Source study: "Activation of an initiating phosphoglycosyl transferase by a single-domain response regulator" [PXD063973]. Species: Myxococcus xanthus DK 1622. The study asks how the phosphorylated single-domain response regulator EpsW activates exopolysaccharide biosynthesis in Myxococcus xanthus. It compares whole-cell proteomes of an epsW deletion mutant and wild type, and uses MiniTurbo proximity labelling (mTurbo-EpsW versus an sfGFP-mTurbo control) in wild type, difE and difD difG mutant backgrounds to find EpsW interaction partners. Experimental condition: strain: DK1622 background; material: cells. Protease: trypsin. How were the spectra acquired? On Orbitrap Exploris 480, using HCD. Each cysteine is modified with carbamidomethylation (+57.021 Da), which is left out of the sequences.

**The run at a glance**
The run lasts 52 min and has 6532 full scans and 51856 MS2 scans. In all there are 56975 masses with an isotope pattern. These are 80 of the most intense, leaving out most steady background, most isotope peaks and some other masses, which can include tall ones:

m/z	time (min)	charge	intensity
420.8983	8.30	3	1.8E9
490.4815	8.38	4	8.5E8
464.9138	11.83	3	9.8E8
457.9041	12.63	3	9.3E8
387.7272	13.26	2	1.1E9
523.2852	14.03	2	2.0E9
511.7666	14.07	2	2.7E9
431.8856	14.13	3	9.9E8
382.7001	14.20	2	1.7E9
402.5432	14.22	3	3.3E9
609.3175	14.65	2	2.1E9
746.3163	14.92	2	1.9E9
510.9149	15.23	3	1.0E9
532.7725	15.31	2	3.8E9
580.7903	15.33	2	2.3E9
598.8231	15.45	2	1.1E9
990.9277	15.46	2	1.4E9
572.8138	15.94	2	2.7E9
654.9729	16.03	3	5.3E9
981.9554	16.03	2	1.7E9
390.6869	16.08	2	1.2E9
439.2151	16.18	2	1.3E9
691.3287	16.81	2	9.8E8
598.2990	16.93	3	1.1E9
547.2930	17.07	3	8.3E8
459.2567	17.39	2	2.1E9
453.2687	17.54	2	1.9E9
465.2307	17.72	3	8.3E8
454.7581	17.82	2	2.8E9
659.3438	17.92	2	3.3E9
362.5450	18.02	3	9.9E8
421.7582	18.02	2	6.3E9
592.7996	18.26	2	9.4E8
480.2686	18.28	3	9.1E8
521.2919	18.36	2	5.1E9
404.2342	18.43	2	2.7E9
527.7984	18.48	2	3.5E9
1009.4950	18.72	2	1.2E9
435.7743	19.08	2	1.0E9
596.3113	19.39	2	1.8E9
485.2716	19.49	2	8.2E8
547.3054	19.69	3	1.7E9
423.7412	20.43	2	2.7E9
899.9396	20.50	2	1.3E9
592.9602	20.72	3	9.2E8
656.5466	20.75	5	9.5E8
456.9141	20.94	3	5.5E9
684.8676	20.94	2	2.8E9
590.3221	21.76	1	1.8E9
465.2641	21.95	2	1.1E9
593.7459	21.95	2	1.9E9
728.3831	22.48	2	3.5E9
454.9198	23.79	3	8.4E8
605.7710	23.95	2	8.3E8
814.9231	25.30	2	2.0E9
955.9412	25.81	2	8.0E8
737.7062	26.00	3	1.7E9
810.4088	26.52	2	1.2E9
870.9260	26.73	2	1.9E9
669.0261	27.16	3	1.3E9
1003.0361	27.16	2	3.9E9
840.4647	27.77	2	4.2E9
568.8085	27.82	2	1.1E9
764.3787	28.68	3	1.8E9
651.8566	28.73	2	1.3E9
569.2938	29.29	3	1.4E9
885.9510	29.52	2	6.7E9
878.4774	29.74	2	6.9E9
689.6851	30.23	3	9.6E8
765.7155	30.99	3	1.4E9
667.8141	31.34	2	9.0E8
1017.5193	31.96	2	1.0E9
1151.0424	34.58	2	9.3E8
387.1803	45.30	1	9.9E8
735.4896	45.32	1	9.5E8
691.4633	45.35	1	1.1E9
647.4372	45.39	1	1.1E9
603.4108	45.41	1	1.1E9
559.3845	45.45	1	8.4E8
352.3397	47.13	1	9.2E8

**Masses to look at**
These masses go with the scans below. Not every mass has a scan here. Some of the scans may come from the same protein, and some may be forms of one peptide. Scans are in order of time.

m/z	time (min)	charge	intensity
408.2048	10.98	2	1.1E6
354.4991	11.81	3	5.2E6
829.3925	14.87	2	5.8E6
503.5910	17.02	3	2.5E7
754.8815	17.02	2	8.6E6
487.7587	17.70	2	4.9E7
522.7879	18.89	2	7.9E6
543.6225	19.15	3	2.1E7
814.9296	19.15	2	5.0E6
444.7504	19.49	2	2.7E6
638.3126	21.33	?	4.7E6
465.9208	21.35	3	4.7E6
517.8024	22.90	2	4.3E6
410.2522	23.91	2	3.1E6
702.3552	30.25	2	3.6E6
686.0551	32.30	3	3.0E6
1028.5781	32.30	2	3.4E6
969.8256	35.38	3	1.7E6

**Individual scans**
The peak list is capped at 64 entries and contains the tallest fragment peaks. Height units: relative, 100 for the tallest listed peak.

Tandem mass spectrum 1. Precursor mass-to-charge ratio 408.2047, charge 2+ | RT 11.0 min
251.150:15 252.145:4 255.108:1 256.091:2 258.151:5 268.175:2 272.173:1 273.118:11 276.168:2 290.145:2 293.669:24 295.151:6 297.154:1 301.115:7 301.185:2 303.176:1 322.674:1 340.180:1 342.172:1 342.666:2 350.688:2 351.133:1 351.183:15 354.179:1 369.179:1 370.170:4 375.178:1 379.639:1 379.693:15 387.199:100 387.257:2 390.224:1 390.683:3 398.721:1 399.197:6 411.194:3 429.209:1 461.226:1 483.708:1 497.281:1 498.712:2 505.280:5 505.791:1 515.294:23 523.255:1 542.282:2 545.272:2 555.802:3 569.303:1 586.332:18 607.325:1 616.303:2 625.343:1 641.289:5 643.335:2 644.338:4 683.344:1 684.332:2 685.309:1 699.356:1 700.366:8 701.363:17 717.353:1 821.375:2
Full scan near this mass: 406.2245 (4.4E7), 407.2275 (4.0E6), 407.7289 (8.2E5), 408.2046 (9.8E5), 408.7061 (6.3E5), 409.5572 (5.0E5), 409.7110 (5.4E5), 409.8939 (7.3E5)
Ions assigned: 258.15 = y4++; 273.12 = a3; 290.15 = y2; 301.12 = b3; 370.17 = y3-NH3; 387.20 = y3; 399.20 = prec-H2O++; 429.21 = b4; 497.28 = y4-H2O; 515.29 = y4; 641.29 = b6
Putative peptide: QGDKPDR [85%]

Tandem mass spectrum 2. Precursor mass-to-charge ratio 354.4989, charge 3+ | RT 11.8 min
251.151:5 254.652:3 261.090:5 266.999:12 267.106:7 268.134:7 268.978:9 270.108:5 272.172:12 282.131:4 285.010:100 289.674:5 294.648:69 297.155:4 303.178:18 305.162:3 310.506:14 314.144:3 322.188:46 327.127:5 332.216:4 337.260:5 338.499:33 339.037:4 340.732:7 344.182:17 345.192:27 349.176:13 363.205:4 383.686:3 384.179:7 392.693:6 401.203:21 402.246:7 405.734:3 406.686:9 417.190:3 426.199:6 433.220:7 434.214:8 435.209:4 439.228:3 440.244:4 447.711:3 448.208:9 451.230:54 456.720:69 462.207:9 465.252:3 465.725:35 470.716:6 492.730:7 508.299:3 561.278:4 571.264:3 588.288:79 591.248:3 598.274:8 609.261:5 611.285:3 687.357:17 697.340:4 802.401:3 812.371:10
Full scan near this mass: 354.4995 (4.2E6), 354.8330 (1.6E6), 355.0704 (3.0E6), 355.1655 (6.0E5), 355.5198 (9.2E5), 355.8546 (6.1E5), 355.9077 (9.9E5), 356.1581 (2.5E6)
Ions assigned: 261.09 = b2; 267.11 = internal HE; 294.65 = y4++; 305.16 = y2-NH3; 322.19 = y2; 344.18 = y5++; 392.69 = y6-NH3++; 401.20 = y6++; 433.22 = y3-H2O; 451.23 = y3; 456.72 = y7-H2O++; 465.73 = y7++; 571.26 = y4-NH3; 588.29 = y4; 687.36 = y5
Putative peptide: MENVHEFR [99%]

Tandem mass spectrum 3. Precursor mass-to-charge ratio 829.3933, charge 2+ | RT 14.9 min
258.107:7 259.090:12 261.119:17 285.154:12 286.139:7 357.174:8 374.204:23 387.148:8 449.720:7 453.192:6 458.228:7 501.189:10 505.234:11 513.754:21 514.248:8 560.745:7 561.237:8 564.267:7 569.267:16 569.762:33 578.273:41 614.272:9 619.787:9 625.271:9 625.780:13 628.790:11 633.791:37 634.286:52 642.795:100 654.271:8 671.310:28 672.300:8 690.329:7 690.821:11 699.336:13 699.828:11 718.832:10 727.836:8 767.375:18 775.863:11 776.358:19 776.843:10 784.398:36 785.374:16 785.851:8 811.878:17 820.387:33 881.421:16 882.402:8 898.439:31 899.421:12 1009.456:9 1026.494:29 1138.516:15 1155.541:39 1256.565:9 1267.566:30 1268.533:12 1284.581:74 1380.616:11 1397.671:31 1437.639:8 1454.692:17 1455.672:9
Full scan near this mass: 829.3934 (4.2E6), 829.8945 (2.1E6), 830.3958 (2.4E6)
Ions assigned: 258.11 = internal QE; 259.09 = internal EE; 261.12 = y3; 285.15 = internal IGN; 357.17 = y4-NH3; 374.20 = y4; 449.72 = b7++; 505.23 = b8-NH3++; 513.75 = b8++; 569.27 = b9-H2O++; 569.76 = b9-NH3++; 578.27 = b9++; 614.27 = y6-H2O; 633.79 = b10-H2O++; 634.29 = b10-NH3++; 642.80 = b10++; 671.31 = b5; 690.33 = b11-H2O++; 690.82 = b11-NH3++; 699.34 = b11++; 767.38 = b6-NH3; 775.86 = b13-H2O++; 776.36 = b13-NH3++; 784.40 = b6; 820.39 = prec-H2O++; 881.42 = b7-NH3; 898.44 = b7; 1026.49 = b8; 1138.52 = b9-NH3; 1155.54 = b9; 1267.57 = b10-NH3; 1284.58 = b10; 1397.67 = b11; 1454.69 = b12
Putative peptide: QQREELNQEEIGNA [99%]

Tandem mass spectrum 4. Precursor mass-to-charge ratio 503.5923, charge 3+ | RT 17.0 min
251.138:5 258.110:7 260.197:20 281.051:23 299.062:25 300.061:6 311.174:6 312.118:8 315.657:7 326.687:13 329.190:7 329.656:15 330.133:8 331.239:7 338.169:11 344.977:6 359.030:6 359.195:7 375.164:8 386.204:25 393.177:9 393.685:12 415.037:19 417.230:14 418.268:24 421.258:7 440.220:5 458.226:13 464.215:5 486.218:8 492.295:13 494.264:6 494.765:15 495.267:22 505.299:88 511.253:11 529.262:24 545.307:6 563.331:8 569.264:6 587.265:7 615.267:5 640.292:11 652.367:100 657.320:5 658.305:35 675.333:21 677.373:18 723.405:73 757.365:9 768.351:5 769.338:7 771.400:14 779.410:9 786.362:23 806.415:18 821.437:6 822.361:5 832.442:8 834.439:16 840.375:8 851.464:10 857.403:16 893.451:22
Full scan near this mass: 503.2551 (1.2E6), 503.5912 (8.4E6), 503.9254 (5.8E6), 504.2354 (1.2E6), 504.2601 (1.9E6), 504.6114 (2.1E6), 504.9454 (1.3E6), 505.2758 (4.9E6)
Ions assigned: 258.11 = internal EQ; 260.20 = y2; 311.17 = b3-H2O; 312.12 = internal EEA-H2O; 326.69 = y6++; 329.66 = b6++; 330.13 = internal EEA; 331.24 = y3; 359.20 = internal SSAI; 393.18 = internal AFSS; 393.69 = b7++; 417.23 = y8-H2O++; 418.27 = y4; 458.23 = b4; 505.30 = y5; 511.25 = b5-H2O; 529.26 = b5; 640.29 = b6-H2O; 652.37 = y6; 658.31 = b6; 723.41 = y7; 768.35 = b7-H2O; 769.34 = b7-NH3; 786.36 = b7; 834.44 = y8-NH3; 840.38 = b8-NH3; 851.46 = y8; 857.40 = b8
Putative peptide: AKEEAEQAFSSAIK [99%]

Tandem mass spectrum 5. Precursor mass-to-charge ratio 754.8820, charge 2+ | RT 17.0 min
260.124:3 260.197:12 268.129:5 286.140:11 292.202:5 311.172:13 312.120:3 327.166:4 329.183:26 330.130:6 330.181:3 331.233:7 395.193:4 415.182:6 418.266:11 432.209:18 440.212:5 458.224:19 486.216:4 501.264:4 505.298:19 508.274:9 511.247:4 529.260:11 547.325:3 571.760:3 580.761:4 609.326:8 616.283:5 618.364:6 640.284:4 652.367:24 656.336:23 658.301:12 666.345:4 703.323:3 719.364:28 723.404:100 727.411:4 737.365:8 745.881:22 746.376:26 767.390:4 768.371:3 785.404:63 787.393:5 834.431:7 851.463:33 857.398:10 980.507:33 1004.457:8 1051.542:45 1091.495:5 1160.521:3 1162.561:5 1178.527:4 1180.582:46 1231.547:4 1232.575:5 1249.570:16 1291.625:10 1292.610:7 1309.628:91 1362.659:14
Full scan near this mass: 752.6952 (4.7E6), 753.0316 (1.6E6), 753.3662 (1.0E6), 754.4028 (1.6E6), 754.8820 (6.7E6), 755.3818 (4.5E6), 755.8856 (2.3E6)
Same neutral mass as scan 4, at another charge and at about the same time. Recurring here: scan 4's b8, y2, y3, y4, y5, y6, y7 and y8.
Ions assigned: 260.20 = y2; 311.17 = b3-H2O; 312.12 = internal EEA-H2O; 329.18 = b3; 330.13 = internal EEA; 331.23 = y3; 418.27 = y4; 440.21 = b4-H2O; 458.22 = b4; 501.26 = a5; 505.30 = y5; 511.25 = b5-H2O; 529.26 = b5; 580.76 = b11-H2O++; 616.28 = b12-H2O++; 652.37 = y6; 658.30 = b6; 719.36 = y13++; 723.40 = y7; 745.88 = prec-H2O++; 746.38 = prec-NH3++; 834.43 = y8-NH3; 851.46 = y8; 857.40 = b8; 980.51 = y9; 1004.46 = b9; 1051.54 = y10; 1091.50 = b10; 1160.52 = b11-H2O; 1178.53 = b11; 1180.58 = y11; 1231.55 = b12-H2O; 1249.57 = b12; 1291.63 = y12-H2O; 1292.61 = y12-NH3; 1309.63 = y12; 1362.66 = b13
Putative peptide: AKEEAEQAFSSAIK [99%]

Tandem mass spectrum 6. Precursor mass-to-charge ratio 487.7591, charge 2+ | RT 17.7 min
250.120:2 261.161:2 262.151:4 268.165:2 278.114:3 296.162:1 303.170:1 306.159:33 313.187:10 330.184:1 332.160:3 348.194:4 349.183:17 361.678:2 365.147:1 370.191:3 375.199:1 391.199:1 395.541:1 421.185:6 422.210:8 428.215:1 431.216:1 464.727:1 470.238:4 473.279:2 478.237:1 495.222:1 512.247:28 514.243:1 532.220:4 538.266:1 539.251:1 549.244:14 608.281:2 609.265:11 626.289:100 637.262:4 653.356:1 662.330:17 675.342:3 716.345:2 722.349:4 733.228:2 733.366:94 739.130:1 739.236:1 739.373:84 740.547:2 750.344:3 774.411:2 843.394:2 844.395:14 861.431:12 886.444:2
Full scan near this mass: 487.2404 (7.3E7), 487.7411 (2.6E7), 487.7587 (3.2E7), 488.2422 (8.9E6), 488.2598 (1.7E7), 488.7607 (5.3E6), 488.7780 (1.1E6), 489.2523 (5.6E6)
Ions assigned: 296.16 = b3-NH3; 306.16 = y2; 313.19 = b3; 421.19 = y3; 422.21 = y7-H2O++; 428.22 = internal ALQD; 431.22 = y7++; 532.22 = y4-NH3; 549.24 = y4; 662.33 = y5; 716.35 = y6-NH3; 733.37 = y6; 844.40 = y7-NH3; 861.43 = y7
Putative peptide: LQALQDMR [99%]
Probable second peptide in the scan: SFINYSSR (2+), giving 262.15 = y2; 348.19 = b3; 349.18 = y3; 512.25 = y4; 626.29 = y5; 739.37 = y6; 886.44 = y7

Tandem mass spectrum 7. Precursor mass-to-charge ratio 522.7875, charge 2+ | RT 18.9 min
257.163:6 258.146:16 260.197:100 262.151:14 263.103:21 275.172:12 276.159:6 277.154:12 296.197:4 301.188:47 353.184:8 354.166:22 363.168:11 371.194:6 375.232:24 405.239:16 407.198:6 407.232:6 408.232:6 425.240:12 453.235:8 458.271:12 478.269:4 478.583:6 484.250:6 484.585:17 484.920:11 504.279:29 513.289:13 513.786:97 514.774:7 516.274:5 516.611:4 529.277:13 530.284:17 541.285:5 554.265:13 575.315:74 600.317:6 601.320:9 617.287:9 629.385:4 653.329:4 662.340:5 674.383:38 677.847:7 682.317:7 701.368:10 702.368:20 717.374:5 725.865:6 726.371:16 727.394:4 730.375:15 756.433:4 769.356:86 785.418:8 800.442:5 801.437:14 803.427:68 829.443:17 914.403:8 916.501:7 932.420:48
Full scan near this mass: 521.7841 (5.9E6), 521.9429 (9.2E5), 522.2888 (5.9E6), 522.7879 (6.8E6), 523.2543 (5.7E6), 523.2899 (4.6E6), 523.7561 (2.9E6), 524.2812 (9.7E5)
Ions assigned: 262.15 = y2; 353.18 = b3-H2O; 354.17 = b3-NH3; 371.19 = b3; 375.23 = y3; 453.24 = b4-NH3; 504.28 = y4; 513.79 = prec-H2O++; 575.32 = y5; 674.38 = y6; 785.42 = y7-H2O; 803.43 = y7; 916.50 = y8
Putative peptide: QLEVAEISR [99%]
Probable second peptide in the scan: IYSQFMEK (2+), giving 277.15 = b2; 407.20 = y3; 554.27 = y4; 769.36 = y6; 932.42 = y7

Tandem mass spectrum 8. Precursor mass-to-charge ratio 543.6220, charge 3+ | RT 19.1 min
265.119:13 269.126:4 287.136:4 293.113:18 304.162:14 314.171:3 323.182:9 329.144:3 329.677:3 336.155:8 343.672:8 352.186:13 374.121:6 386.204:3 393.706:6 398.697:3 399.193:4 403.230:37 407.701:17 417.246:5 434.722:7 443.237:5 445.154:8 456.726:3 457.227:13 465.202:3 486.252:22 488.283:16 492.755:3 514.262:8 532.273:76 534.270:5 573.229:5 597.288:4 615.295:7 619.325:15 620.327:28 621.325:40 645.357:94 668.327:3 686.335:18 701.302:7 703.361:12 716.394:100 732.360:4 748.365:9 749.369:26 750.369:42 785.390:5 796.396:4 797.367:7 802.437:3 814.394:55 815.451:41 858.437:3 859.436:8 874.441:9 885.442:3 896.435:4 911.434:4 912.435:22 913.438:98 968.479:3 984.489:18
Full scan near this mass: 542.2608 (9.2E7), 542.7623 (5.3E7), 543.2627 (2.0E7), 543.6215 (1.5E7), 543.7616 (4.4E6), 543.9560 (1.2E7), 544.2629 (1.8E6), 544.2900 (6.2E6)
Ions assigned: 287.14 = y2-NH3; 304.16 = y2; 314.17 = internal ALE; 323.18 = y5++; 329.14 = internal EAQ; 343.67 = b6++; 374.12 = internal DEE; 386.20 = y3-NH3; 398.70 = b7-H2O++; 403.23 = y3; 407.70 = b7++; 445.15 = internal DEEA; 486.25 = b4; 492.76 = b9++; 514.26 = y4-H2O; 532.27 = y4; 597.29 = b5-H2O; 615.30 = b5; 645.36 = y5; 668.33 = b6-H2O; 686.34 = b6; 716.39 = y6; 797.37 = b7-NH3; 814.39 = b7; 896.44 = b8-NH3
Putative peptide: LKDEEAQVALEVER [99%]
Probable second peptide in the scan: TAYEMALER (2+), giving 336.16 = b3; 417.25 = y3; 465.20 = b4; 488.28 = y4; 619.33 = y5; 748.37 = y6; 911.43 = y7

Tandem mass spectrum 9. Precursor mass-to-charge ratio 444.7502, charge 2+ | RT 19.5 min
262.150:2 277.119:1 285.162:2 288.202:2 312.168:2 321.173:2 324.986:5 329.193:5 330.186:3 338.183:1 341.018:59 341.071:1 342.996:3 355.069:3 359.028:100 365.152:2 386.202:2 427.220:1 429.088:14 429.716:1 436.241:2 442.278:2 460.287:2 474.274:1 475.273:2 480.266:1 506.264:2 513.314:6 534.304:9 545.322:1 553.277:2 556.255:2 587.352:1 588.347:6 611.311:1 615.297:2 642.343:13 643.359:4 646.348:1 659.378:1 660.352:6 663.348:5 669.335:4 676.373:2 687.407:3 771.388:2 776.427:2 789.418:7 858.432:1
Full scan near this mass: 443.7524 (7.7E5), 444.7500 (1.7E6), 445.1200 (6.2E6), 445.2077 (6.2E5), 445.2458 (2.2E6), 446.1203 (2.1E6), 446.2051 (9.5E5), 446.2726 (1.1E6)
Ions assigned: 312.17 = y3-NH3; 329.19 = y3; 436.24 = prec-NH3++; 442.28 = y4; 513.31 = y5; 789.42 = y7
Putative peptide: VFEALGPR [90%]

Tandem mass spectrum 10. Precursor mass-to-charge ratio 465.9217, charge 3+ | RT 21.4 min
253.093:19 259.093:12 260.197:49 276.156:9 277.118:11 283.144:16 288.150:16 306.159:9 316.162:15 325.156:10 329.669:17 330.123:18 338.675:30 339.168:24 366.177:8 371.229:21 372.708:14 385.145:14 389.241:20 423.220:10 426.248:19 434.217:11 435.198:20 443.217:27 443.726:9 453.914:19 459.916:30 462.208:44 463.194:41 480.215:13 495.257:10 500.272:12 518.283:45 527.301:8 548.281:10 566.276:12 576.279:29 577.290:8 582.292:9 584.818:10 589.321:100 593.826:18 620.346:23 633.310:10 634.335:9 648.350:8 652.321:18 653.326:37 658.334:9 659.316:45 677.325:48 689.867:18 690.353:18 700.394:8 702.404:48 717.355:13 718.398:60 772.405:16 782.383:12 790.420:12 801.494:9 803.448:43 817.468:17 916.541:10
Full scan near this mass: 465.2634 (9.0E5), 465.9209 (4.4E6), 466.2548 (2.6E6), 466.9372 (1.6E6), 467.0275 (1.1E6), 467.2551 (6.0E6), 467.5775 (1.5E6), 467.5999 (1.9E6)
Ions assigned: 253.09 = internal DH; 259.09 = internal EE; 260.20 = y2; 288.15 = b5-H2O++; 338.68 = b6-H2O++; 339.17 = b6-NH3++; 366.18 = internal DHL; 371.23 = y3-H2O; 389.24 = y3; 443.22 = internal LAEE; 459.92 = prec-H2O+++; 462.21 = b4-H2O; 463.19 = b4-NH3; 480.22 = b4; 495.26 = b9-H2O++; 500.27 = y4-H2O; 518.28 = y4; 527.30 = y9++; 576.28 = b5-NH3; 584.82 = y10++; 589.32 = y5; 677.33 = b6-NH3; 702.40 = y6; 790.42 = b7-NH3; 803.45 = y7; 916.54 = y8
Putative peptide: QVDHLTLAEELK [99%]

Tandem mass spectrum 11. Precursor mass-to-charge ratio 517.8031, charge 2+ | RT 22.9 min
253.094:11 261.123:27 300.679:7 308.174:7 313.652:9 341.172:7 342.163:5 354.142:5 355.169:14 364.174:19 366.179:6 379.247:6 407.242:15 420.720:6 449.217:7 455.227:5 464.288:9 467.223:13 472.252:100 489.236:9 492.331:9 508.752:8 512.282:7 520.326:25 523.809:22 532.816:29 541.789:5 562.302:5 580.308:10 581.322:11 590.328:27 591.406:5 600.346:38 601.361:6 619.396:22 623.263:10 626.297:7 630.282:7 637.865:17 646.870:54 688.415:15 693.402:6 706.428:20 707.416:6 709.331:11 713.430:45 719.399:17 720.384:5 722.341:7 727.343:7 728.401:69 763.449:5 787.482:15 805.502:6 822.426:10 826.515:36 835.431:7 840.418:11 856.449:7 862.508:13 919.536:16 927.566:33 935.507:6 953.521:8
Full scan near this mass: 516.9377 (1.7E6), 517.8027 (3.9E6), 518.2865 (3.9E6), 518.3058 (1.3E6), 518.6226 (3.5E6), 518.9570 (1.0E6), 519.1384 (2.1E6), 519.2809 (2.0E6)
Ions assigned: 379.25 = a4; 407.24 = b4; 492.33 = a5; 520.33 = b5; 619.40 = b6; 688.42 = b7-H2O; 706.43 = b7; 787.48 = b8-H2O; 805.50 = b8; 862.51 = b9; 919.54 = b10
Putative peptide: VLGHLVSVGGP [90%]

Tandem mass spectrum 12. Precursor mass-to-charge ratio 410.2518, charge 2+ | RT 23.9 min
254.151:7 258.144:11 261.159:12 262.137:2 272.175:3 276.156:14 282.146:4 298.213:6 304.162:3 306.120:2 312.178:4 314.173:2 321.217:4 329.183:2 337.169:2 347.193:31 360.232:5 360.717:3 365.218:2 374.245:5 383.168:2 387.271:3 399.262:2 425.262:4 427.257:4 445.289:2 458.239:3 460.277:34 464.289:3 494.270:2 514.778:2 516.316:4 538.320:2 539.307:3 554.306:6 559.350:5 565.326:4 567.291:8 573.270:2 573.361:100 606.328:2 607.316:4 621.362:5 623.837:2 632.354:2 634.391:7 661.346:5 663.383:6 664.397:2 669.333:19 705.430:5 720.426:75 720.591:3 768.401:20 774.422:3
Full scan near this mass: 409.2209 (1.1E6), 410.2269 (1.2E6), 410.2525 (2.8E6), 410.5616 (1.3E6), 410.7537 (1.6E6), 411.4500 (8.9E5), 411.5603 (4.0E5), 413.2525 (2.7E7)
Ions assigned: 258.14 = y2-H2O; 261.16 = internal FL; 276.16 = y2; 298.21 = internal LLA; 314.17 = internal LAE; 329.18 = y3-H2O; 347.19 = y3; 360.23 = b3; 360.72 = y6++; 374.25 = internal FLL; 427.26 = internal LLAE; 460.28 = y4; 573.36 = y5; 720.43 = y6
Putative peptide: VFLLAEK [98%]
Probable second peptide in the scan: TVLFVDEIHR (3+), giving 312.18 = y2; 425.26 = y3; 554.31 = y4; 669.33 = y5; 768.40 = y6

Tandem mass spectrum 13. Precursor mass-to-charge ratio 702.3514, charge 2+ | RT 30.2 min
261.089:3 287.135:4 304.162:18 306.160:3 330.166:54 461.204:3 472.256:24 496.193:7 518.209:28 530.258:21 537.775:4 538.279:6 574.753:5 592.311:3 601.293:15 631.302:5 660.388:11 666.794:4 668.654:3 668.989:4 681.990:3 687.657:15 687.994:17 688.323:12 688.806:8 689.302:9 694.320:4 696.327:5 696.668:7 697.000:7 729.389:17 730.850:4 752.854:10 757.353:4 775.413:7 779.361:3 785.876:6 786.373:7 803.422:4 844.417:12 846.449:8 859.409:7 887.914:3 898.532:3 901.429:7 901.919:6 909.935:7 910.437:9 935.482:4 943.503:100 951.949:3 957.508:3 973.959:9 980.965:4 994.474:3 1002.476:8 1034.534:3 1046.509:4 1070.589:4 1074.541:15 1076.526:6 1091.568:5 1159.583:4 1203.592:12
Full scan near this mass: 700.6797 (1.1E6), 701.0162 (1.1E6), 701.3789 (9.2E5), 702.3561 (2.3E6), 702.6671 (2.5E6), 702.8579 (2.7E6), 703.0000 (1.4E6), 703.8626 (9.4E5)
Ions assigned: 306.16 = y2; 330.17 = b3; 461.20 = b4; 472.26 = y8++; 537.78 = y9++; 660.39 = y5; 775.41 = y6; 846.45 = y7; 943.50 = y8; 1074.54 = y9; 1203.59 = y10
Putative peptide: SLEMPADQLLMR [99%]

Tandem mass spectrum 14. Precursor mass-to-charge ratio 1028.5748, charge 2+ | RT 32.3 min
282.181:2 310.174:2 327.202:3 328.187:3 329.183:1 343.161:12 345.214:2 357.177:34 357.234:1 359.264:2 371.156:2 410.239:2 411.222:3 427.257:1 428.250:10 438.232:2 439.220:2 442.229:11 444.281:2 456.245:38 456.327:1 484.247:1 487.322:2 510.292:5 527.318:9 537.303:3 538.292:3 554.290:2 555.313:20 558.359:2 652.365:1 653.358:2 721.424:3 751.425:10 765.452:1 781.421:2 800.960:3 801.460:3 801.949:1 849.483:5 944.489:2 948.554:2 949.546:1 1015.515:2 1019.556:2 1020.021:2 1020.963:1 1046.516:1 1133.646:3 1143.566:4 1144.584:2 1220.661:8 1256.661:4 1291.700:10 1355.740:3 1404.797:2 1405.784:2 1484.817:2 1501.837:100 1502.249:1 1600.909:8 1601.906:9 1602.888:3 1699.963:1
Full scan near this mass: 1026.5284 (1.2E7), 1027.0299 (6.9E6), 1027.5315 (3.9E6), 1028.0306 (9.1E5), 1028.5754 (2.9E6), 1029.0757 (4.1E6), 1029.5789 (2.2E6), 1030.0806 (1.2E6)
Ions assigned: 282.18 = internal PIA; 327.20 = internal QVV; 329.18 = a3; 343.16 = internal DQV; 357.18 = b3; 359.26 = y3; 428.25 = a4; 438.23 = b4-H2O; 439.22 = b4-NH3; 442.23 = internal DQVV; 456.25 = b4; 487.32 = y4; 510.29 = y9++; 527.32 = a5; 537.30 = b5-H2O; 538.29 = b5-NH3; 554.29 = internal PIASNA; 555.31 = b5; 558.36 = y5; 652.37 = b6; 721.42 = y6; 751.43 = y14++; 765.45 = b7; 800.96 = y15++; 801.46 = y15++ 13C; 849.48 = y7; 948.55 = y8; 1019.56 = prec-H2O++; 1133.65 = y10; 1220.66 = y11; 1291.70 = y12; 1404.80 = y13; 1484.82 = y14-NH3; 1501.84 = y14; 1600.91 = y15; 1601.91 = y15 13C; 1699.96 = y16
Putative peptide: LDQVVPIASNAVQYAQIVK [99%]

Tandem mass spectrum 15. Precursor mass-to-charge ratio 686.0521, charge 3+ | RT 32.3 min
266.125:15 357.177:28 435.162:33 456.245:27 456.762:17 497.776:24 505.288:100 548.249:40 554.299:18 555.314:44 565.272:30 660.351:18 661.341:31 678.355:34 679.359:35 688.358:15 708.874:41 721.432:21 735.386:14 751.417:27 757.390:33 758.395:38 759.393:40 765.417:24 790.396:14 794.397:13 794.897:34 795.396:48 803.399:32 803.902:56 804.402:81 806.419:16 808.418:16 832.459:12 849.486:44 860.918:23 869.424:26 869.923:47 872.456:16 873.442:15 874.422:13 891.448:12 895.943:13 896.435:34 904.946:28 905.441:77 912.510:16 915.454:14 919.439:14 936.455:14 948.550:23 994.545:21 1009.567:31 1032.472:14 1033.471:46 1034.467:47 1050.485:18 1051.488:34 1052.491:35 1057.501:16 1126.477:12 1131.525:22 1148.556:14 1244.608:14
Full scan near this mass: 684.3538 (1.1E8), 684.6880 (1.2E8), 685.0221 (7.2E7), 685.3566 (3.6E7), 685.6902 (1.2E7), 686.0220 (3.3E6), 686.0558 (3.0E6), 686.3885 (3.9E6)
Same neutral mass as scan 14, in a different charge state and at about the same time. Shared peaks include scan 14's b3, b4, b5, y7, y8 and y14++.
Ions assigned: 357.18 = b3; 456.25 = b4; 555.31 = b5; 751.42 = y14++; 832.46 = y7-NH3; 849.49 = y7; 948.55 = y8
Putative peptide: LDQVVPIASNAVQYAQIVK [90%]

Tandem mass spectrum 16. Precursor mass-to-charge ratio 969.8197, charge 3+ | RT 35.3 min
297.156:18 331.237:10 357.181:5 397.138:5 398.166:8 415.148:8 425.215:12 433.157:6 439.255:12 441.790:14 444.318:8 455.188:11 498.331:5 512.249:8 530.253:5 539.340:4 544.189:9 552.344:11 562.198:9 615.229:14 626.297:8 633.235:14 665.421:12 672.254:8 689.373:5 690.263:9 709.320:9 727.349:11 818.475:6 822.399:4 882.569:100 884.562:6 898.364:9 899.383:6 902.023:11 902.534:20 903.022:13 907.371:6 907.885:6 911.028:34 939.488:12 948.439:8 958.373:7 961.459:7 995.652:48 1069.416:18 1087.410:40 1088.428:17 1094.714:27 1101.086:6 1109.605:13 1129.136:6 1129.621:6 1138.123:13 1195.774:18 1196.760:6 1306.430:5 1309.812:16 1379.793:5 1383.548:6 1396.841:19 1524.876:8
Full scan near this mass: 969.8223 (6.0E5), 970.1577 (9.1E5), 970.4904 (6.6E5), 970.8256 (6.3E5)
Ions assigned: 297.16 = internal QPA; 331.24 = y3; 398.17 = internal PDGQ; 415.15 = b4-H2O; 425.22 = internal QPAQ; 433.16 = b4; 439.26 = internal IPVE; 441.79 = y8++; 444.32 = y4; 498.33 = y9++; 512.25 = internal PAQQS; 539.34 = y10-NH3++; 544.19 = b5-H2O; 552.34 = internal PVELI; 562.20 = b5; 615.23 = b6-H2O; 633.24 = b6; 665.42 = internal PVELII; 672.25 = b7-H2O; 690.26 = b7; 818.48 = y15-NH3++; 882.57 = y8; 902.02 = y17-H2O++; 911.03 = y17++; 995.65 = y9; 1069.42 = b11-H2O; 1087.41 = b11; 1094.71 = y10; 1101.09 = y21-NH3++; 1109.61 = y21++; 1129.62 = y22-NH3++; 1138.12 = y22++; 1195.77 = y11; 1309.81 = y12; 1379.79 = y13-NH3; 1383.55 = b14; 1396.84 = y13; 1524.88 = y14
Putative peptide: ETSDEAGPDGQPAQQSNTVIPVELIIAK [99%]

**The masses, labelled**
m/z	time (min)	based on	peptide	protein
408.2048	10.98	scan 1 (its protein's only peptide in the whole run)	QGDKPDR	TadE-like domain-containing protein (Q1DD67) (rests on one peptide)
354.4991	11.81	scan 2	MENVHEFR	dnaB
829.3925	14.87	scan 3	QQREELNQEEIGNA	FliJ family protein (Q1D9L0)
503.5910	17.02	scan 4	AKEEAEQAFSSAIK	FliJ family protein (Q1D9L0)
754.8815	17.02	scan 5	AKEEAEQAFSSAIK	FliJ family protein (Q1D9L0)
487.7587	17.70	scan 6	LQALQDMR	FliJ family protein (Q1D9L0)
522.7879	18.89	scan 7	QLEVAEISR	dnaB
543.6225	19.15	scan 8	LKDEEAQVALEVER	FliJ family protein (Q1D9L0)
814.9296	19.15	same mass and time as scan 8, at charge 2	LKDEEAQVALEVER	FliJ family protein (Q1D9L0)
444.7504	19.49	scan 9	VFEALGPR	Deoxynucleoside kinase family protein (Q1DAP0)
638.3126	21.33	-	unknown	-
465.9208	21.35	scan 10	QVDHLTLAEELK	dnaB
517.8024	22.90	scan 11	VLGHLVSVGGP	dnaB
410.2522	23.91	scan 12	VFLLAEK	dnaB
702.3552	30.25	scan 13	SLEMPADQLLMR	dnaB
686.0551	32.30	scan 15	LDQVVPIASNAVQYAQIVK	dnaB
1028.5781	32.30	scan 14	LDQVVPIASNAVQYAQIVK	dnaB
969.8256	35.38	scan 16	ETSDEAGPDGQPAQQSNTVIPVELIIAK	dnaB

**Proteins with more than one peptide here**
- Scans 2, 7, 10, 11, 12, 13, 14, 15 and 16: 8 peptides of Replicative DNA helicase (dnaB, Q1D285). These scans cover residues 1-8, 67-89, 95-113, 150-156, 242-253, 339-347 and 402-429 of its 456 residues.
- Scans 3, 4, 5, 6 and 8: 4 peptides of FliJ family protein (MXAN_2443, Q1D9L0). These scans cover residues 6-13, 16-29, 83-96 and 141-154 of its 162 residues.